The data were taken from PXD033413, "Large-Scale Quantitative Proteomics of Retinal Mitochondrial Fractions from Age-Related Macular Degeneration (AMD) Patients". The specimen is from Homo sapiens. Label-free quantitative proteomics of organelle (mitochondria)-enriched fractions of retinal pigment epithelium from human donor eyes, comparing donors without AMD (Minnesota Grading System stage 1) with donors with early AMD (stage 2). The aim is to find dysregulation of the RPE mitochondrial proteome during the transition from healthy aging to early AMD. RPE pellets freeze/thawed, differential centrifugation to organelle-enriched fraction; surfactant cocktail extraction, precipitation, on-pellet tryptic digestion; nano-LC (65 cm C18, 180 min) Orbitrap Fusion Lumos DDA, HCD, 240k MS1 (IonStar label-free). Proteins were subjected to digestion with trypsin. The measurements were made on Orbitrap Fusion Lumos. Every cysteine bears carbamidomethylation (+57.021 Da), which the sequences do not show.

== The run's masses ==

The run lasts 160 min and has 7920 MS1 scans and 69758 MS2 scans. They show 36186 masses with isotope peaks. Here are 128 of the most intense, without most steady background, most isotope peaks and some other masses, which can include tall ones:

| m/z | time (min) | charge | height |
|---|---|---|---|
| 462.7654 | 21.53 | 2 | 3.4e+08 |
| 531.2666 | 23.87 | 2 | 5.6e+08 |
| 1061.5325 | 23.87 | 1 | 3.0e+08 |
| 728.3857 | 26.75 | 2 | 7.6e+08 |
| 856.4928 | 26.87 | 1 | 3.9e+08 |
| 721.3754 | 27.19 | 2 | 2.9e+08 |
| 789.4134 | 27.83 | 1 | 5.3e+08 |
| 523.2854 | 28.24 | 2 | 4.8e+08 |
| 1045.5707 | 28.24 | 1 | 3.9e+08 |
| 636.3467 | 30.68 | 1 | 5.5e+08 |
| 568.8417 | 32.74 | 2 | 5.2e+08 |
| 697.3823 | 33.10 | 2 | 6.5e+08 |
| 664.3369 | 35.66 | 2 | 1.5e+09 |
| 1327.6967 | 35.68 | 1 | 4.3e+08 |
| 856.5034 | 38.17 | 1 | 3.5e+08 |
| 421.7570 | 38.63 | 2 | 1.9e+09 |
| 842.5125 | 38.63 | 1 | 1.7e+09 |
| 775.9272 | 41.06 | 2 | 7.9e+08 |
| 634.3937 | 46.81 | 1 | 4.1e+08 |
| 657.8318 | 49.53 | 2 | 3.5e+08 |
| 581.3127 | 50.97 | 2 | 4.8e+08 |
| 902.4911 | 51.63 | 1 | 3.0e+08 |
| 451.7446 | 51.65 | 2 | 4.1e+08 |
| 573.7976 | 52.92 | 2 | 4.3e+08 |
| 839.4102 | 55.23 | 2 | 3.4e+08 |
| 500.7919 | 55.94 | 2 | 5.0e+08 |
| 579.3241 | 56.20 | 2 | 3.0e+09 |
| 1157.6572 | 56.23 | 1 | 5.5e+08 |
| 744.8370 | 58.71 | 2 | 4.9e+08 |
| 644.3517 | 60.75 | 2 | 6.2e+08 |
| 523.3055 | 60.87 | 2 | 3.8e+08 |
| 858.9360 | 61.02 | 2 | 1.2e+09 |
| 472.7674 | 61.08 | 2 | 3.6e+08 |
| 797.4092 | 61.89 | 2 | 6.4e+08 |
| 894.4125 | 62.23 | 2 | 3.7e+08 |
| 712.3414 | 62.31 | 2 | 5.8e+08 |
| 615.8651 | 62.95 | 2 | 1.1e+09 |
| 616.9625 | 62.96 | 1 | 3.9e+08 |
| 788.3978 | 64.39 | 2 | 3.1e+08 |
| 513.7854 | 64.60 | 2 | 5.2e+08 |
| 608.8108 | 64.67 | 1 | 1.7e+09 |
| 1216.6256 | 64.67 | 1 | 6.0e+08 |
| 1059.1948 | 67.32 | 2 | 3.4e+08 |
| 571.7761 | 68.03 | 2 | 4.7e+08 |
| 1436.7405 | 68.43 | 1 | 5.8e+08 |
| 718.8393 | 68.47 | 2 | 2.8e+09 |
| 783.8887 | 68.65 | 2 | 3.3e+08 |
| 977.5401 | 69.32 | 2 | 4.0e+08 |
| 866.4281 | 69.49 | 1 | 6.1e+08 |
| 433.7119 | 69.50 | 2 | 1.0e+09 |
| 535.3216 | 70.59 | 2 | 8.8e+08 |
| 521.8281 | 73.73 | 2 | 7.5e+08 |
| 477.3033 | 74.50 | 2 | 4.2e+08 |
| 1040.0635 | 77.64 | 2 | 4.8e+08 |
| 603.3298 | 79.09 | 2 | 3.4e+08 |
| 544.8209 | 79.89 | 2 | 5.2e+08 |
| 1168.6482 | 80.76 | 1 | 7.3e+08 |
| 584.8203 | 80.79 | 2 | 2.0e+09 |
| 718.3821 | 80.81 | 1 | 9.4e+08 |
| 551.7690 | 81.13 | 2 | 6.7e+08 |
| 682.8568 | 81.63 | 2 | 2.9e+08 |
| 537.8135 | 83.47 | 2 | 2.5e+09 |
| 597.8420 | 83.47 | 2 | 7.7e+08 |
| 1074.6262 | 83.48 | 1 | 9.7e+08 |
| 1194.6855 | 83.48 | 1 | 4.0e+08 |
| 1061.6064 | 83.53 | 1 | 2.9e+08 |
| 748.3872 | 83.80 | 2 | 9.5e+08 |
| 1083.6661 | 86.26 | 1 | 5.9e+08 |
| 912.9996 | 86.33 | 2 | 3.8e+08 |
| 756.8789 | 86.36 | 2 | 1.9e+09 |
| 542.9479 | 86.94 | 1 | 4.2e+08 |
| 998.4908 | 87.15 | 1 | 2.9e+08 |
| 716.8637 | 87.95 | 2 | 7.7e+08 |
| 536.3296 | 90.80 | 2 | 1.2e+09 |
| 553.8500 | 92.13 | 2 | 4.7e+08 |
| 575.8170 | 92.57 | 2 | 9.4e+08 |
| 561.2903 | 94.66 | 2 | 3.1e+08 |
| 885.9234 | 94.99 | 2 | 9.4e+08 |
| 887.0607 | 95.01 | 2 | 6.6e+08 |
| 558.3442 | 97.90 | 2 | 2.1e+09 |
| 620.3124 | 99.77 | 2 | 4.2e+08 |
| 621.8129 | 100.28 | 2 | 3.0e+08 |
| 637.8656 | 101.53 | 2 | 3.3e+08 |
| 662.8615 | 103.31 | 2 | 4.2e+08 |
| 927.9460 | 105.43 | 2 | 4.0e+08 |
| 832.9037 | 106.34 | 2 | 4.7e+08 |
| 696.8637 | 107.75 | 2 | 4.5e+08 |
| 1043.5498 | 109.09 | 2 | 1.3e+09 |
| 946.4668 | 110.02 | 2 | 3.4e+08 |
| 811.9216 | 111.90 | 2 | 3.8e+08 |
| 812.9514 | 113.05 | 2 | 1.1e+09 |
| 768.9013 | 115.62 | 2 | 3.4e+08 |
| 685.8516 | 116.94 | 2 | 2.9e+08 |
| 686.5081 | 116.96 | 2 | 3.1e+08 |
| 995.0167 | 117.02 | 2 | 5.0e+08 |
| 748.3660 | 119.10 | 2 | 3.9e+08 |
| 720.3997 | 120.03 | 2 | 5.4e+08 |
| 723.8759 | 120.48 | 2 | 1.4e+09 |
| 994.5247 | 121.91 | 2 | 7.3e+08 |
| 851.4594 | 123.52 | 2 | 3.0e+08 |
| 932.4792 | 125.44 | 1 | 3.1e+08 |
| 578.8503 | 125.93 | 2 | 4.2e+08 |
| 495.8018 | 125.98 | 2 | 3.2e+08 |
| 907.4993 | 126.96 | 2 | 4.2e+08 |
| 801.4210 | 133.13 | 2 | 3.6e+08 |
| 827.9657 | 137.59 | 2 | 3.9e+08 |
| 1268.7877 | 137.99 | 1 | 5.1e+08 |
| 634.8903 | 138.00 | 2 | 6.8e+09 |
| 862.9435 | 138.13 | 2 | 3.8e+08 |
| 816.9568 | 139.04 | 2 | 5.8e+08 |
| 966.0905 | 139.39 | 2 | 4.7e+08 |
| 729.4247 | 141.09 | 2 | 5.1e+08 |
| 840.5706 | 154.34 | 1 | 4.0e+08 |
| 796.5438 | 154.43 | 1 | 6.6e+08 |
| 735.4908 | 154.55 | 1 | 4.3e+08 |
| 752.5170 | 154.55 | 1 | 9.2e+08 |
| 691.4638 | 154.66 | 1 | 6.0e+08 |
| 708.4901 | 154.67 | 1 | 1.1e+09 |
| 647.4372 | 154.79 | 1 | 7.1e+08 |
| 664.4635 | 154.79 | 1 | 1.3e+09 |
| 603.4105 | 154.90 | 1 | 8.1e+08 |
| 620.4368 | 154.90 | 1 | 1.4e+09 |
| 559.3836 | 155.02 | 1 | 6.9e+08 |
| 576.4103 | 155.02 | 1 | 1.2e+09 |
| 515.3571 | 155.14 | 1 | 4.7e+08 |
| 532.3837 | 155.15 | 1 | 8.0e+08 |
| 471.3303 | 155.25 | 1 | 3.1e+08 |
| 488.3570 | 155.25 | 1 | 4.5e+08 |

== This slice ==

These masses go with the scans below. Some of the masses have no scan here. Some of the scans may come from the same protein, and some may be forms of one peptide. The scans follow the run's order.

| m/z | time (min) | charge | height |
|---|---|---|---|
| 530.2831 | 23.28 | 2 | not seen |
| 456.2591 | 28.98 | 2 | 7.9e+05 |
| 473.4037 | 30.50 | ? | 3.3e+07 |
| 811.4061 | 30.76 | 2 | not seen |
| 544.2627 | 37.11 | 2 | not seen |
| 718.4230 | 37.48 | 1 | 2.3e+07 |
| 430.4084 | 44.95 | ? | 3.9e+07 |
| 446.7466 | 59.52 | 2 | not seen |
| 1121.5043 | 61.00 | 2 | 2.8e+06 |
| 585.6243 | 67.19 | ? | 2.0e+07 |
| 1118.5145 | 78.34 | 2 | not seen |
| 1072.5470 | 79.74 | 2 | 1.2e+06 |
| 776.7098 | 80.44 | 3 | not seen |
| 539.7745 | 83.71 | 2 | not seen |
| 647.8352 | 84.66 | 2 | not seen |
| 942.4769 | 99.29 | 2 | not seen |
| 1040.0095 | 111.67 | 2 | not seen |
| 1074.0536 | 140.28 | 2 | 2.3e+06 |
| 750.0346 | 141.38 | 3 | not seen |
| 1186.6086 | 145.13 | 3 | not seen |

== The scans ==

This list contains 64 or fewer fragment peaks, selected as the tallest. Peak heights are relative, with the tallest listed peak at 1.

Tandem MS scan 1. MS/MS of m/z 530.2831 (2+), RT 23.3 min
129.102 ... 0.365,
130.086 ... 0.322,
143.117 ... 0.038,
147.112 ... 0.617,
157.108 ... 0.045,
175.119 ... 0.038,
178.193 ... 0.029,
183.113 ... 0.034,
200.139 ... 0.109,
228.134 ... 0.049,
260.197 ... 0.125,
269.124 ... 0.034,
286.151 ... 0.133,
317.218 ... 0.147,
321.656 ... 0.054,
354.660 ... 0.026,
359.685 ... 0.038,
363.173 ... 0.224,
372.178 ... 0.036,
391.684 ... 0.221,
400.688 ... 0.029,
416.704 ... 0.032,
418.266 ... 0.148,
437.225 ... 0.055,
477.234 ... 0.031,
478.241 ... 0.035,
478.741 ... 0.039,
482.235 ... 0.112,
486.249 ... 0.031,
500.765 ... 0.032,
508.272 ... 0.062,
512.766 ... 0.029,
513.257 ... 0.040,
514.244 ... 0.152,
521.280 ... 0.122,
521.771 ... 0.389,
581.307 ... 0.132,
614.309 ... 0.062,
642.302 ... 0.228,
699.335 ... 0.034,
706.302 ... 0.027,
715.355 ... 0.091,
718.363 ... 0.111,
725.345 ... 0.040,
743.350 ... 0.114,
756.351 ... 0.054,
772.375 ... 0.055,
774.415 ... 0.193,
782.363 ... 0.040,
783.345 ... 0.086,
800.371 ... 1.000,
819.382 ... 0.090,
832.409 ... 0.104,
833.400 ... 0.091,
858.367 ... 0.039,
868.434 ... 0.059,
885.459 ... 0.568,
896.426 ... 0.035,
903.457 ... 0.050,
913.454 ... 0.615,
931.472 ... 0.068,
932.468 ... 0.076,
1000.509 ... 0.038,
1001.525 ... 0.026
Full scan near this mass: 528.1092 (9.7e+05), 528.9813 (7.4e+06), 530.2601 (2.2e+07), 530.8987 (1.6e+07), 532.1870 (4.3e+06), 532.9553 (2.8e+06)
Putative peptide: REPMQTGIK (99%)
Labelled peaks: y1-H2O = 129.102, y1-NH3 = 130.086, y1 = 147.112, y2 = 260.197, b2-NH3 = 269.124, b2 = 286.151, y3 = 317.218, b5++ = 321.656, b6-H2O++ = 363.173, b6++ = 372.178, b7-H2O++ = 391.684, b7++ = 400.688, y4 = 418.266, a4 = 486.249, b4 = 514.244, prec-H2O++ = 521.280, prec-NH3++ = 521.771, a5 = 614.309, b5 = 642.302, a6 = 715.355, b6-H2O = 725.345, b6 = 743.350, a7 = 772.375, y7 = 774.415, b7-H2O = 782.363, b7-NH3 = 783.345, b7 = 800.371, a8 = 885.459, b8-NH3 = 896.426, y8 = 903.457, b8 = 913.454

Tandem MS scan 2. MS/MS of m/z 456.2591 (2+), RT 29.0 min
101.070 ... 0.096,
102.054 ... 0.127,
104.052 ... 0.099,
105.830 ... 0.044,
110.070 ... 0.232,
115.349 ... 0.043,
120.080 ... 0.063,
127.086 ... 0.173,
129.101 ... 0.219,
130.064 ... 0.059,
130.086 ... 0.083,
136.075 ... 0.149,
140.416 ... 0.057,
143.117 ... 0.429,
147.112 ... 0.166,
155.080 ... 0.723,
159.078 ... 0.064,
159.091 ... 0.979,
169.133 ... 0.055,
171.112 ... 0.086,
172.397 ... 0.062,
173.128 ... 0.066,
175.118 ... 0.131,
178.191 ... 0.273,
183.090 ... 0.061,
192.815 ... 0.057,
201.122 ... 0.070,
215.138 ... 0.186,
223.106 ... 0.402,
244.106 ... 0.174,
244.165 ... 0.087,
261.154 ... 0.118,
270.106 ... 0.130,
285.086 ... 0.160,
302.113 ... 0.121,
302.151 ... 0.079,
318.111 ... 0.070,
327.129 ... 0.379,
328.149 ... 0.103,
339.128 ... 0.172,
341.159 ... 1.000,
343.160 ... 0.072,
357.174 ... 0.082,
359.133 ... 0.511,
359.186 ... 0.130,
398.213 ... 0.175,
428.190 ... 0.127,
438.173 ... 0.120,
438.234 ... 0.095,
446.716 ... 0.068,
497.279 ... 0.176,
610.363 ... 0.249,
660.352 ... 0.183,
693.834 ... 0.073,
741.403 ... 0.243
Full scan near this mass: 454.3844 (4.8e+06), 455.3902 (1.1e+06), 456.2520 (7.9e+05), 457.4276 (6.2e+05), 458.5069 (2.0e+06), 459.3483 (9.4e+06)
Putative peptide: GLMLVHNK (99%)
Labelled peaks: immonium M = 104.052, immonium H = 110.070, y1-H2O = 129.101, y1-NH3 = 130.086, a2 = 143.117, y1 = 147.112, b2 = 171.112, y2 = 261.154, b3 = 302.151, y3 = 398.213, y4 = 497.279, y5 = 610.363, y6 = 741.403

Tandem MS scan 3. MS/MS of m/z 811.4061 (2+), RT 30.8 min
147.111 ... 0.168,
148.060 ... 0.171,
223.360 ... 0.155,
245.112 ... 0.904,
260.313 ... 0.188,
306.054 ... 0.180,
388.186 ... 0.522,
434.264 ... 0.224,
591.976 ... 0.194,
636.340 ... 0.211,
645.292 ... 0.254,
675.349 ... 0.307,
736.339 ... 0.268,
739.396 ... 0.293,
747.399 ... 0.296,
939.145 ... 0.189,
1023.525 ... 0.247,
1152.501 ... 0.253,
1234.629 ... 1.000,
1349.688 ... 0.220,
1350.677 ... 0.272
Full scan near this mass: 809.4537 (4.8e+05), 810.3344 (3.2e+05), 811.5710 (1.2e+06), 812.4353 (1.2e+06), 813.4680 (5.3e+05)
Putative peptide: SGKDPNHFRPAGLPE (90%)
Labelled peaks: y1 = 148.060, y2 = 245.112, b4 = 388.186, b7 = 736.339, y7 = 739.396, y9 = 1023.525, y11 = 1234.629

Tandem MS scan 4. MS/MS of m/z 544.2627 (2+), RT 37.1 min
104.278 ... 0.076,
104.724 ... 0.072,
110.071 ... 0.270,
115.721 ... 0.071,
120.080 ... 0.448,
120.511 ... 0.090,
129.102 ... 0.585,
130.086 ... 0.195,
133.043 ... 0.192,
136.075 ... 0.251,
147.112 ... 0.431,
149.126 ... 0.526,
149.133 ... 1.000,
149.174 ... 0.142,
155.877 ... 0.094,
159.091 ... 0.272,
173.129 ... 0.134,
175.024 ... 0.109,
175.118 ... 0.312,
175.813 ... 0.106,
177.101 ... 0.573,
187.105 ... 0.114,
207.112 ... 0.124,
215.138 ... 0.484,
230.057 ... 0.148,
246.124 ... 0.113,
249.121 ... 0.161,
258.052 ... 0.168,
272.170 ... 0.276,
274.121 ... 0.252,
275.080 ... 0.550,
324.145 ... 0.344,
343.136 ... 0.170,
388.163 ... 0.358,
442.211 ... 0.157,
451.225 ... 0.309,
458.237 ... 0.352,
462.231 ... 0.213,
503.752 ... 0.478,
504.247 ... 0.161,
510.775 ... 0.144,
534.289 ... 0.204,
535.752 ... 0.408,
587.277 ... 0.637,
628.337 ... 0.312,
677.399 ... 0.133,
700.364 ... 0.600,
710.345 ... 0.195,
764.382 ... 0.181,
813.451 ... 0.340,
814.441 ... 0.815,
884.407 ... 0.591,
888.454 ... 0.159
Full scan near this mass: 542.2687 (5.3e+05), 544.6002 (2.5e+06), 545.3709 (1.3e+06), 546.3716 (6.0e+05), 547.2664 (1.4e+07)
Putative peptide: CNLLEGEPR (99%)
Labelled peaks: a1 = 133.043, y1 = 175.118, b2-NH3 = 258.052, y2 = 272.170, b2 = 275.080, b3 = 388.163, y4 = 458.237, prec-NH3++ = 535.752, y5 = 587.277, y6 = 700.364, y7 = 813.451

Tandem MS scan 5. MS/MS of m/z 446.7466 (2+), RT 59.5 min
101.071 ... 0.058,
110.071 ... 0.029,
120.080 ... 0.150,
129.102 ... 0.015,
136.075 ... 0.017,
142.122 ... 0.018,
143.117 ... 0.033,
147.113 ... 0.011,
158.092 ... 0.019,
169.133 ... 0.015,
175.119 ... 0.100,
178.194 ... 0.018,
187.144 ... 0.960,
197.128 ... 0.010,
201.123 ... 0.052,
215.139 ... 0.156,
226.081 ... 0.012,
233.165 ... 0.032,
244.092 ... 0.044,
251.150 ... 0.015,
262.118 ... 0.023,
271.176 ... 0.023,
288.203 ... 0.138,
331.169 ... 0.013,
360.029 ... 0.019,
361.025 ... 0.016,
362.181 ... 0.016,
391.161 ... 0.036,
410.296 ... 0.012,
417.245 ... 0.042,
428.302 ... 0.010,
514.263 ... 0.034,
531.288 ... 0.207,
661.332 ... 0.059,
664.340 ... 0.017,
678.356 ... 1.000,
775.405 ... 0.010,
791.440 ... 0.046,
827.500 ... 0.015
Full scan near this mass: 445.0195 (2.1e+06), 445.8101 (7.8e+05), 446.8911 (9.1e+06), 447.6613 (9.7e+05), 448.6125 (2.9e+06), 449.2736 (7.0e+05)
Putative peptide: TLFNELR (99%)
Labelled peaks: immonium F = 120.080, y1-NH3 = 158.092, y1 = 175.119, a2 = 187.144, b2-H2O = 197.128, b2 = 215.139, int. NE-H2O = 226.081, int. NE = 244.092, int. FN = 262.118, y2-NH3 = 271.176, y2 = 288.203, y5-NH3++ = 331.169, int. FNE = 391.161, y3 = 417.245, y4-NH3 = 514.263, y4 = 531.288, y5-NH3 = 661.332, y5 = 678.356, y6 = 791.440

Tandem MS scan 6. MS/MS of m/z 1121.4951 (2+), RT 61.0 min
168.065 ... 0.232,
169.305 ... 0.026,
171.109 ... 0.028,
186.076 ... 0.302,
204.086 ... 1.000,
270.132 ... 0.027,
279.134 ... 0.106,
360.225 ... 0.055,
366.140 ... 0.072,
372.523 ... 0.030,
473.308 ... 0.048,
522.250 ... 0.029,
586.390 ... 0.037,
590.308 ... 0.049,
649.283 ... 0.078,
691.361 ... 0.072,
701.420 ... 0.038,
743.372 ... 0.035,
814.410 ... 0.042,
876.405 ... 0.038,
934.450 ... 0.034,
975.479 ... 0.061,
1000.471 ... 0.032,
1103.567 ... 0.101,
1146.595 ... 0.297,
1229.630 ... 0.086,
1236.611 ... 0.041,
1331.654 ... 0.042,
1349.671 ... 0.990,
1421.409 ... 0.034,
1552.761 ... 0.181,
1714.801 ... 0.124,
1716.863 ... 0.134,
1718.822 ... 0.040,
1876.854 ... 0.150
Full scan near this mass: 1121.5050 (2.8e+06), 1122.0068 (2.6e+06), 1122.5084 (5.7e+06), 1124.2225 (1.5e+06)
Putative peptide: VIN[+1095.3966]ETWAWK (90%)
Labelled peaks: HexNAc-2H2O oxonium = 168.065, HexNAc-H2O oxonium = 186.076, HexNAc oxonium = 204.086, HexHexNAc oxonium = 366.140, y4 = 590.308, y5 = 691.361, b6 = 743.372, b7 = 814.410, y7 = 934.450, b8 = 1000.471, Y0 = 1146.595, Y1 = 1349.671, Y2 = 1552.761, Y3 = 1714.801, Y4 = 1876.854

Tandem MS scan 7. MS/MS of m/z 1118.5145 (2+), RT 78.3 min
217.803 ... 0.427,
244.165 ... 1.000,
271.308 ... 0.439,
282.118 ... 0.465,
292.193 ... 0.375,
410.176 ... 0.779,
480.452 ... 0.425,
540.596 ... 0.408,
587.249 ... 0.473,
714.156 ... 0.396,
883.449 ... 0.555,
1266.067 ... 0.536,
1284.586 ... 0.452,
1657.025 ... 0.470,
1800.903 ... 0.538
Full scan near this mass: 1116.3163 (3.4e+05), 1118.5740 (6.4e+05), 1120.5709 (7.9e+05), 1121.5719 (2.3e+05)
Putative peptide: GSHQISLDNPDYQQDFFPK (60%)
Labelled peaks: y2 = 244.165, b3 = 282.118, b4 = 410.176, y10 = 1284.586

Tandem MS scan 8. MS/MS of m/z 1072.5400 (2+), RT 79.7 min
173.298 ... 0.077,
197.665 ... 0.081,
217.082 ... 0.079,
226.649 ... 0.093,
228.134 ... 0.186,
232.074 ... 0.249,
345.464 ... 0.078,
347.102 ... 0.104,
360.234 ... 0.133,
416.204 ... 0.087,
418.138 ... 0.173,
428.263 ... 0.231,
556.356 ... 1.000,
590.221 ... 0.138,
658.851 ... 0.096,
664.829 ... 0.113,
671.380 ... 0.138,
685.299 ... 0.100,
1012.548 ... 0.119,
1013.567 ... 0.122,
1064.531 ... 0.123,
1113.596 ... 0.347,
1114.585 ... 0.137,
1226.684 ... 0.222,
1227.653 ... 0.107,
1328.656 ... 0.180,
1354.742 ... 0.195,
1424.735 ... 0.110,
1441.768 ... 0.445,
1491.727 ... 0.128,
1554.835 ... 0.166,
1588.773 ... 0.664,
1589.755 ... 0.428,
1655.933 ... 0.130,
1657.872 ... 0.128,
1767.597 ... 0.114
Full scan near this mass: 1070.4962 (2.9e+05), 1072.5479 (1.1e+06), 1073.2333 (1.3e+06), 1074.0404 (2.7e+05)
Putative peptide: VAGKTVLTSSSPSAM[+15.9949]TLSYLD (60%)
Labelled peaks: b3 = 228.134, b6 = 556.356, b11-H2O = 1013.567, y15 = 1588.773

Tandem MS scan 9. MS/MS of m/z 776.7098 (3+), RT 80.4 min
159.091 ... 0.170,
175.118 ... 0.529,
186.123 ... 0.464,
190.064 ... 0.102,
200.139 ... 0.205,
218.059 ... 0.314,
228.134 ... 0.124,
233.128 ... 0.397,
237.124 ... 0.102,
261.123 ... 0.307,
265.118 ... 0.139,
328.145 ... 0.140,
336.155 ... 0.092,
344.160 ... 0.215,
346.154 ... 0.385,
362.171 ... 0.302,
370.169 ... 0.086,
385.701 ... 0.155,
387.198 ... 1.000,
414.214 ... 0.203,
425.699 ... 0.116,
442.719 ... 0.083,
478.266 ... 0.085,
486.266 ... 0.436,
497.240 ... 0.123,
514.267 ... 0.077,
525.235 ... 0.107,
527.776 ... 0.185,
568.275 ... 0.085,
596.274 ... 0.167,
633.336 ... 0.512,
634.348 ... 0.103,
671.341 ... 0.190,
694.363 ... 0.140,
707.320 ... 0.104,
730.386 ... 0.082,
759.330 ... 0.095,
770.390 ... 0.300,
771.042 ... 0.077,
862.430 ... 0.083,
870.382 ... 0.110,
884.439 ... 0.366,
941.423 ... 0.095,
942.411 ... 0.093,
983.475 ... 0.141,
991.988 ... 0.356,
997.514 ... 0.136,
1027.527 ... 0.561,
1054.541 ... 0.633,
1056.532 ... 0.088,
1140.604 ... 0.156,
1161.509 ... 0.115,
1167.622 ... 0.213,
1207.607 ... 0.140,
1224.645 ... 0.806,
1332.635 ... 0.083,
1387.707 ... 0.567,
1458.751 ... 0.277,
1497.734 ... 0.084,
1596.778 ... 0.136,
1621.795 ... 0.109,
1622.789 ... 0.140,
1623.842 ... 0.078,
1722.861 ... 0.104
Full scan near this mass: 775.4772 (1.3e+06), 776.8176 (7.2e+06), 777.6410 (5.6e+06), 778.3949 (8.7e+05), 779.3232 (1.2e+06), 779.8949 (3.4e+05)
Putative peptide: CGKPYTYAYGLGLNHFVPDR (99%)
Labelled peaks: y1 = 175.118, int. GK = 186.123, a2 = 190.064, int. LN-CO = 200.139, b2 = 218.059, int. LN = 228.134, int. PY-CO = 233.128, int. YT-CO = 237.124, int. PY = 261.123, int. YT = 265.118, b3-H2O = 328.145, int. TYA = 336.155, int. PYT-H2O = 344.160, b3 = 346.154, int. PYT = 362.171, y3-NH3 = 370.169, y6++ = 385.701, y3 = 387.198, y7++ = 442.719, y4 = 486.266, int. PYTY = 525.235, y9++ = 527.776, int. PYTYA = 596.274, y5 = 633.336, y12++ = 694.363, b6 = 707.320, int. PYTYAY = 759.330, y6 = 770.390, prec-NH3+++ = 771.042, b7 = 870.382, y7 = 884.439, b8 = 941.423, y17-NH3++ = 983.475, y17++ = 991.988, y8 = 997.514, y9 = 1054.541, b10 = 1161.509, y10 = 1167.622, y11-NH3 = 1207.607, y11 = 1224.645, y12 = 1387.707, y13 = 1458.751, y14 = 1621.795, y14 isotope = 1622.789, y15 = 1722.861

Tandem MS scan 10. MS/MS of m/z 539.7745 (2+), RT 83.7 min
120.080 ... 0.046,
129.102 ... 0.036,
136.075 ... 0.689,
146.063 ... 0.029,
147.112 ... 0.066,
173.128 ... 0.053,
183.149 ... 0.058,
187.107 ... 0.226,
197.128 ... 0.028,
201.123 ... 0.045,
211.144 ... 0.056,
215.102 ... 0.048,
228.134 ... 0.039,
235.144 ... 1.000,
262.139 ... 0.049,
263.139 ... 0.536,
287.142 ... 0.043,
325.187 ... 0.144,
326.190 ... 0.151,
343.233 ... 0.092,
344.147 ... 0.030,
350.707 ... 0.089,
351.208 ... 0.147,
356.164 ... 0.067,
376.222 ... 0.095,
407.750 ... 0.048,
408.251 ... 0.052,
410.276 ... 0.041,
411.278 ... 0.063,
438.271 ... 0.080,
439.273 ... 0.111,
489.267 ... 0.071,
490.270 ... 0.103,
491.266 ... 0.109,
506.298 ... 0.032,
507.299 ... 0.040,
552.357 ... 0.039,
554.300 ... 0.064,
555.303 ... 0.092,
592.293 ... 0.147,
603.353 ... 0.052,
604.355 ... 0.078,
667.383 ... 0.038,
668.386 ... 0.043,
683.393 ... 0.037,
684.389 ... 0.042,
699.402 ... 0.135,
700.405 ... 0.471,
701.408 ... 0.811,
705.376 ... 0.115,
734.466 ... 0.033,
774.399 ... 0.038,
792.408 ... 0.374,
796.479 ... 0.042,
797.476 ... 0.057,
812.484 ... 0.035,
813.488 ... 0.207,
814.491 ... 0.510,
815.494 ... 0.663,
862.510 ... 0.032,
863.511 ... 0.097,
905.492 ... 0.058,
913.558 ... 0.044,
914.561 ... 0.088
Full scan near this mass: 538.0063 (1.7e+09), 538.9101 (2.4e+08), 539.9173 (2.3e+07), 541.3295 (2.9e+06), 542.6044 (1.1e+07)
Putative peptide: [+42.0106]-MISLTDTQK (90%)
Labelled peaks: y1-H2O = 129.102, a1 = 146.063, y1 = 147.112, b2 = 287.142, b3-H2O = 356.164, y3 = 376.222, y5 = 592.293, y6 = 705.376, y7-H2O = 774.399, y7 = 792.408, y8 = 905.492

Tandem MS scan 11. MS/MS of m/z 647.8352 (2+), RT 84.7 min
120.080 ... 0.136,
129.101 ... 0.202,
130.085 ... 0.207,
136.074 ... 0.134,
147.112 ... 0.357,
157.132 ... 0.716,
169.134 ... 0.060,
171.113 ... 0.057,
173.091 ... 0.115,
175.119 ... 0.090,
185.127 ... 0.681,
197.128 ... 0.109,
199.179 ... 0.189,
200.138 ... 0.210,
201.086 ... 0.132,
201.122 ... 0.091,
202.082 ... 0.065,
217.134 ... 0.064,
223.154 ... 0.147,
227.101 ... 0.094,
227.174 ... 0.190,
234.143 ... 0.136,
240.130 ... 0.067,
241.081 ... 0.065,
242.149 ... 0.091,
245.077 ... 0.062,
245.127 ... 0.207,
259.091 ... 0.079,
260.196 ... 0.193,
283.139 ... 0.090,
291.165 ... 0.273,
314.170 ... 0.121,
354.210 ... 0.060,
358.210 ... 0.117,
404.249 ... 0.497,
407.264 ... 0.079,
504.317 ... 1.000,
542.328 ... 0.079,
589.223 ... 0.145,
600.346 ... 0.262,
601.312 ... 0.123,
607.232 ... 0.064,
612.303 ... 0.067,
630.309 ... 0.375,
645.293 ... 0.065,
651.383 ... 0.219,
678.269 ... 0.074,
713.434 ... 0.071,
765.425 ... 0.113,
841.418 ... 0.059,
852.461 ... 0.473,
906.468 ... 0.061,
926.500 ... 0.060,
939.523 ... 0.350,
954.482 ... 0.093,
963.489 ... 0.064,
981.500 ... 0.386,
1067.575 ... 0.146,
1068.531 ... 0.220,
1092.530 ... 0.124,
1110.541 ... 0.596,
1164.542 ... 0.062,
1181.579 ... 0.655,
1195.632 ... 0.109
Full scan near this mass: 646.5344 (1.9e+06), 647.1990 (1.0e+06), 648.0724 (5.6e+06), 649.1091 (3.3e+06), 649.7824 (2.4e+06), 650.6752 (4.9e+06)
Putative peptide: IAEESNFPFIK (99%)
Labelled peaks: immonium F = 120.080, y1-H2O = 129.101, y1-NH3 = 130.085, y1 = 147.112, a2 = 157.132, int. AE-CO = 173.091, b2 = 185.127, int. AE = 201.086, int. SN = 202.082, int. FP-CO = 217.134, int. EE-H2O = 241.081, int. FP = 245.127, int. EE = 259.091, y2 = 260.196, b3 = 314.170, int. PFI = 358.210, y3 = 407.264, y4 = 504.317, y5 = 651.383, y6 = 765.425, y7 = 852.461, y8-H2O = 963.489, y8 = 981.500, y9-H2O = 1092.530, y9 = 1110.541, y10-NH3 = 1164.542, y10 = 1181.579

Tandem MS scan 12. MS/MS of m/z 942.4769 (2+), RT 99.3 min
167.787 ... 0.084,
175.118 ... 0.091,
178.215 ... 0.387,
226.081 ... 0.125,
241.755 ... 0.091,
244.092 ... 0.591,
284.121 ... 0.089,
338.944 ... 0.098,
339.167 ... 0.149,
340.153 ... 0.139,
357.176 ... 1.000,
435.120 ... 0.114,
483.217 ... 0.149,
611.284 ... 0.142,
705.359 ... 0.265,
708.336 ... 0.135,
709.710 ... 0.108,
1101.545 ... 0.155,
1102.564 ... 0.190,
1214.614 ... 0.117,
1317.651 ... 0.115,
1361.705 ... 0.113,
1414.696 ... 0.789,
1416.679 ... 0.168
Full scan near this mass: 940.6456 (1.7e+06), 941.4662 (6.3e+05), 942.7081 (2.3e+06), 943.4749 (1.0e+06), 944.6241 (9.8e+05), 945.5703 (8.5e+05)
Putative peptide: QDLLPADQAQVLNEMAK (90%)
Labelled peaks: b2-H2O = 226.081, b2 = 244.092, int. PAD = 284.121, b3-H2O = 339.167, b3-NH3 = 340.153, b3 = 357.176, int. PADQA = 483.217, y6 = 705.359, y12 = 1317.651, y13 = 1414.696

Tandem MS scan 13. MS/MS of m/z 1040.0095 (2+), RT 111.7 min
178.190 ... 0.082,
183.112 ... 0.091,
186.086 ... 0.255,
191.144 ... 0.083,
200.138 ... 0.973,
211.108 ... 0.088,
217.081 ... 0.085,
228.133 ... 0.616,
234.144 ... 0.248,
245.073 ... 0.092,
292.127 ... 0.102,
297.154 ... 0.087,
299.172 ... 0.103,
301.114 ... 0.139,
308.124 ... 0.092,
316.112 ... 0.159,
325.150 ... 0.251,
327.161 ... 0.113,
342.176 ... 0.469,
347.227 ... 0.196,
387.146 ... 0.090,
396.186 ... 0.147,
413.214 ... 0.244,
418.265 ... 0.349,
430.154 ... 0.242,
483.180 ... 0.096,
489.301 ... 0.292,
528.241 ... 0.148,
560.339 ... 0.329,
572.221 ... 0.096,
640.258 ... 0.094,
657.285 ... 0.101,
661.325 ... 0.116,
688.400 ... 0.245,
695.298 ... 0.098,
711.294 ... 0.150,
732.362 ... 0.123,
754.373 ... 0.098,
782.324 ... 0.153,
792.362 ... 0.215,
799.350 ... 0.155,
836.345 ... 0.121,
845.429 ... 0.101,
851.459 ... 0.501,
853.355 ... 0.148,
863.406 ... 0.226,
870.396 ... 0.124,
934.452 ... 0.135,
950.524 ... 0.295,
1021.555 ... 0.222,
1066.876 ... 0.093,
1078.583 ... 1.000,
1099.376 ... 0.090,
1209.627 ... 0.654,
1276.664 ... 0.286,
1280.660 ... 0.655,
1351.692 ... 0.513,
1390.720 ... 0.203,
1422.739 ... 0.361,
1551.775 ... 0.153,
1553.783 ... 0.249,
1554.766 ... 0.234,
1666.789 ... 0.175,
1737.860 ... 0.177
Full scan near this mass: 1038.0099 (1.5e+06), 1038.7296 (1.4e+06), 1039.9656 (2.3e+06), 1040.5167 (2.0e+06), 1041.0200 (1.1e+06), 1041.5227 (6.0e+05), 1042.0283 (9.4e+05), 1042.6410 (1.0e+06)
Putative peptide: NINADEAAAMGAVYQAAALSK (99%)
Labelled peaks: int. NA = 186.086, a2 = 200.138, b2-NH3 = 211.108, int. DE-CO = 217.081, b2 = 228.133, y2 = 234.144, int. DE = 245.073, int. YQ = 292.127, int. INA = 299.172, int. NAD = 301.114, int. ADE = 316.112, b3-NH3 = 325.150, b3 = 342.176, y3 = 347.227, int. ADEA = 387.146, b4-NH3 = 396.186, b4 = 413.214, y4 = 418.265, int. NADE = 430.154, y5 = 489.301, b5 = 528.241, y6 = 560.339, b6-NH3 = 640.258, b6 = 657.285, y7 = 688.400, b7-NH3 = 711.294, b8-NH3 = 782.324, b8 = 799.350, y8 = 851.459, b9-NH3 = 853.355, b9 = 870.396, y9 = 950.524, y10 = 1021.555, y11 = 1078.583, y12 = 1209.627, y13 = 1280.660, y14 = 1351.692, y15 = 1422.739, y16 = 1551.775, y17 = 1666.789, y18 = 1737.860

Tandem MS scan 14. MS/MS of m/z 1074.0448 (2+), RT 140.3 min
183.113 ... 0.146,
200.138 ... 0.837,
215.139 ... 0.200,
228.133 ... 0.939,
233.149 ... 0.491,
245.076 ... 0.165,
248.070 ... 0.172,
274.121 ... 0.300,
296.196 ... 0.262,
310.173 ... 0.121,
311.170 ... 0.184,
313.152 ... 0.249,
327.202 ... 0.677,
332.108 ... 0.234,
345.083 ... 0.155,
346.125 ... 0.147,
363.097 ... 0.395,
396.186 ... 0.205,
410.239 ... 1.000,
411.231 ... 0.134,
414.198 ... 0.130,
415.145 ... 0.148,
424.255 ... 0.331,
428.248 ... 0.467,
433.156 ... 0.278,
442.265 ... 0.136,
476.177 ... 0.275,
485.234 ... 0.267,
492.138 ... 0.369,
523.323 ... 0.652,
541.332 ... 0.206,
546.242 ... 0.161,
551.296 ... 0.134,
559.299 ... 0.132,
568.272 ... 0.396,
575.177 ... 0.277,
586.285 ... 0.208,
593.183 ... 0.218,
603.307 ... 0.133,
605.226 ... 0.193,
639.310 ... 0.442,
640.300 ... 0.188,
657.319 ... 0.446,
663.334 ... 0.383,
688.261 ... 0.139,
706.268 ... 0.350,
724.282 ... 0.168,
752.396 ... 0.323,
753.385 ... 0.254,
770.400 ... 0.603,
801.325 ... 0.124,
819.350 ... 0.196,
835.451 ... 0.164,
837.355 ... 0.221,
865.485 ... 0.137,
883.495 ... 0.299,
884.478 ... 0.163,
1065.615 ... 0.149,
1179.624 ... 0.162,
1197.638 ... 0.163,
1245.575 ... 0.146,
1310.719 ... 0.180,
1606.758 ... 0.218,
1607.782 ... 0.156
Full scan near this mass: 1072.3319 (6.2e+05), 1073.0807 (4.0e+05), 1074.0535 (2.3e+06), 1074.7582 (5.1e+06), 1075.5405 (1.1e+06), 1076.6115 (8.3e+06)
Putative peptide: NLVTLPNTTATAILCSDETI (90%)
Labelled peaks: a2 = 200.138, y2-H2O = 215.139, b2 = 228.133, y2 = 233.149, int. DE = 245.076, int. CS = 248.070, int. LC = 274.121, b3-NH3 = 310.173, b3 = 327.202, int. SDE = 332.108, int. CSD-H2O = 345.083, int. DET = 346.125, int. CSD = 363.097, b4-H2O = 410.239, int. PNTT = 414.198, b4 = 428.248, int. SDET = 433.156, int. LCSD = 476.177, int. PNTTA = 485.234, int. CSDE = 492.138, b5-H2O = 523.323, b5 = 541.332, y5-H2O = 546.242, y6-H2O = 706.268, y6 = 724.282, y7-H2O = 819.350, b8-H2O = 835.451, y7 = 837.355, b12-H2O = 1179.624, b12 = 1197.638, b13 = 1310.719, y15 = 1606.758

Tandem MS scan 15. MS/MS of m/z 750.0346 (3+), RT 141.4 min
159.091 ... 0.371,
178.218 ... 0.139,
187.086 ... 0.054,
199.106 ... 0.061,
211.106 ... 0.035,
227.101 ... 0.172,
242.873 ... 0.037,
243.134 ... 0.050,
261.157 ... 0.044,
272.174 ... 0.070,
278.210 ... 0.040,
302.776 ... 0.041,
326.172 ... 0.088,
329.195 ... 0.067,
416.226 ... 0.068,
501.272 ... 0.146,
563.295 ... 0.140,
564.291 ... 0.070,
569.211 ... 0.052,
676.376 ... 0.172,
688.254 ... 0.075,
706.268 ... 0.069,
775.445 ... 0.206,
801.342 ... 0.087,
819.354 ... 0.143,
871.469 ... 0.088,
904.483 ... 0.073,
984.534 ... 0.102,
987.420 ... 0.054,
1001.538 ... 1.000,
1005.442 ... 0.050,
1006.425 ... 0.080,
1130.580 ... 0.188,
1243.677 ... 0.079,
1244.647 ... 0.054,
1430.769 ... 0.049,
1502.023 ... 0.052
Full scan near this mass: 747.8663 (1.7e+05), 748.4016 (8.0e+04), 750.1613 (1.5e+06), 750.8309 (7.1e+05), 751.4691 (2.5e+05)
Putative peptide: LCSDETIWLEPEVLFSGPR (99%)
Labelled peaks: immonium W = 159.091, int. EP-CO = 199.106, int. EP = 227.101, int. LE = 243.134, int. LF = 261.157, y2 = 272.174, int. PEV = 326.172, y3 = 329.195, y4 = 416.226, y9++ = 501.272, y5 = 563.295, y6 = 676.376, b6-H2O = 688.254, b6 = 706.268, y7 = 775.445, b7-H2O = 801.342, b7 = 819.354, y8 = 904.483, y9-NH3 = 984.534, b8-H2O = 987.420, y9 = 1001.538, b8 = 1005.442, y10 = 1130.580, y11 = 1243.677

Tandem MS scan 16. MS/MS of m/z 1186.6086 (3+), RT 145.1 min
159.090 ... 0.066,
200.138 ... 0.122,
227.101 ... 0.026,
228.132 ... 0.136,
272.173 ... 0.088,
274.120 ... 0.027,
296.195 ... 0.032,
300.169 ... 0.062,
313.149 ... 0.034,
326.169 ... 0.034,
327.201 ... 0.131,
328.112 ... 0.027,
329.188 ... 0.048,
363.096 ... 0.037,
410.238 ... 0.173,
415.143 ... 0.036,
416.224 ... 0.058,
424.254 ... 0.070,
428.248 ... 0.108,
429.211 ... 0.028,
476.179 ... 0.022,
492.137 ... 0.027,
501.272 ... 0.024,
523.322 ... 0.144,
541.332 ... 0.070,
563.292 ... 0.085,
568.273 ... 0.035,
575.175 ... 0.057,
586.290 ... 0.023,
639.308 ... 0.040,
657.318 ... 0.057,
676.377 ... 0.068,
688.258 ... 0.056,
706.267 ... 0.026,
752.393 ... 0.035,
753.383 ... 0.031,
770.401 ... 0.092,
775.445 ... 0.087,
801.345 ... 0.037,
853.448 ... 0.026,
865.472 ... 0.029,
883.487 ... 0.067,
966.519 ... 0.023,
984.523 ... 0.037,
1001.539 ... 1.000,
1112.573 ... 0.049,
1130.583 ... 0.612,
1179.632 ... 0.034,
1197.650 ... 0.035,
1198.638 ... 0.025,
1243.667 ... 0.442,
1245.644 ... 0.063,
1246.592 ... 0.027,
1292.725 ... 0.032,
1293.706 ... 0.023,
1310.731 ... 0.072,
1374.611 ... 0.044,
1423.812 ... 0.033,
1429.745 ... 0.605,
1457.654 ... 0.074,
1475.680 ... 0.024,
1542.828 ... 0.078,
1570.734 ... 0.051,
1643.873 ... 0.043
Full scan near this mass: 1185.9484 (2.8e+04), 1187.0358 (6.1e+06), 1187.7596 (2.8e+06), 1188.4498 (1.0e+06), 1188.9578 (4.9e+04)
Compared with scan 15, the neutral mass is about 1309.72 Da heavier. Recurring here: scan 15's y4, y5, y6, y7, y9, y9++, y10 and y11.
Putative peptide: NLVTLPNTTATAILCSDETIWLEPEVLFSGPR (99%)
Labelled peaks: immonium W = 159.090, a2 = 200.138, int. EP = 227.101, b2 = 228.132, y2 = 272.173, int. LC = 274.120, int. IW = 300.169, int. PNT = 313.149, int. PEV = 326.169, b3 = 327.201, int. CSD = 363.096, b4-H2O = 410.238, y4 = 416.224, b4 = 428.248, int. WLE = 429.211, int. LCSD = 476.179, int. CSDE = 492.137, y9++ = 501.272, b5-H2O = 523.322, b5 = 541.332, y5 = 563.292, y6 = 676.377, y7 = 775.445, y9 = 1001.539, y10-H2O = 1112.573, y10 = 1130.583, b12-H2O = 1179.632, b12 = 1197.650, y11 = 1243.667, b13-H2O = 1292.725, b13-NH3 = 1293.706, b13 = 1310.731, b14 = 1423.812, y12 = 1429.745, y13 = 1542.828, y14 = 1643.873

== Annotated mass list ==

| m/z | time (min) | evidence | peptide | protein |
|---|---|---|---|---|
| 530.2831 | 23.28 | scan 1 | REPMQTGIK | ATP5F1A |
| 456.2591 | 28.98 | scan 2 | GLMLVHNK | GNPDA1 |
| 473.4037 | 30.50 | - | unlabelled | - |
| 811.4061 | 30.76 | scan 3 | SGKDPNHFRPAGLPE | SAA1 |
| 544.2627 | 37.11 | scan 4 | CNLLEGEPR | EGFR |
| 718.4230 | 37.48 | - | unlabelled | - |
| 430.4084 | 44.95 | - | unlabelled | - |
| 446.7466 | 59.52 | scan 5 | TLFNELR | TMEM33 |
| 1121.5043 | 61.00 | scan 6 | VIN[+1095.3966]ETWAWK | HYOU1 |
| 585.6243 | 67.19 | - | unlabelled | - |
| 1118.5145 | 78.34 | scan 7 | GSHQISLDNPDYQQDFFPK (uncertain) | EGFR, if the peptide is right |
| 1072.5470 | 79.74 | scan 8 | VAGKTVLTSSSPSAM[+15.9949]TLSYLD (uncertain) | PCDH11X, if the peptide is right |
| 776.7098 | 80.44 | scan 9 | CGKPYTYAYGLGLNHFVPDR | RPE65 |
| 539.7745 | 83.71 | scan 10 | [+42.0106]-MISLTDTQK | GOLT1B |
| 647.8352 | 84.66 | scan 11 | IAEESNFPFIK | NSF |
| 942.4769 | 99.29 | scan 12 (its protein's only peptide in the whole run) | QDLLPADQAQVLNEMAK | TMED8 (rests on one peptide) |
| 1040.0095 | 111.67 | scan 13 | NINADEAAAMGAVYQAAALSK | HYOU1 |
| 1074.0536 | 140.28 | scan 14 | NLVTLPNTTATAILCSDETI | RPE65 |
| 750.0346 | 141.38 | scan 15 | LCSDETIWLEPEVLFSGPR | RPE65 |
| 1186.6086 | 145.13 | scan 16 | NLVTLPNTTATAILCSDETIWLEPEVLFSGPR | RPE65 |

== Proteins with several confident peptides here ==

- Scans 6 and 13: 2 peptides of Hypoxia up-regulated protein 1 (HYOU1, Q9Y4L1). These scans cover residues 408-428 and 860-868 of its 999 residues.
- Scans 9, 14, 15 and 16: 4 peptides of Retinoid isomerohydrolase (RPE65, Q16518). These scans cover residues 382-413 and 427-446 of its 533 residues.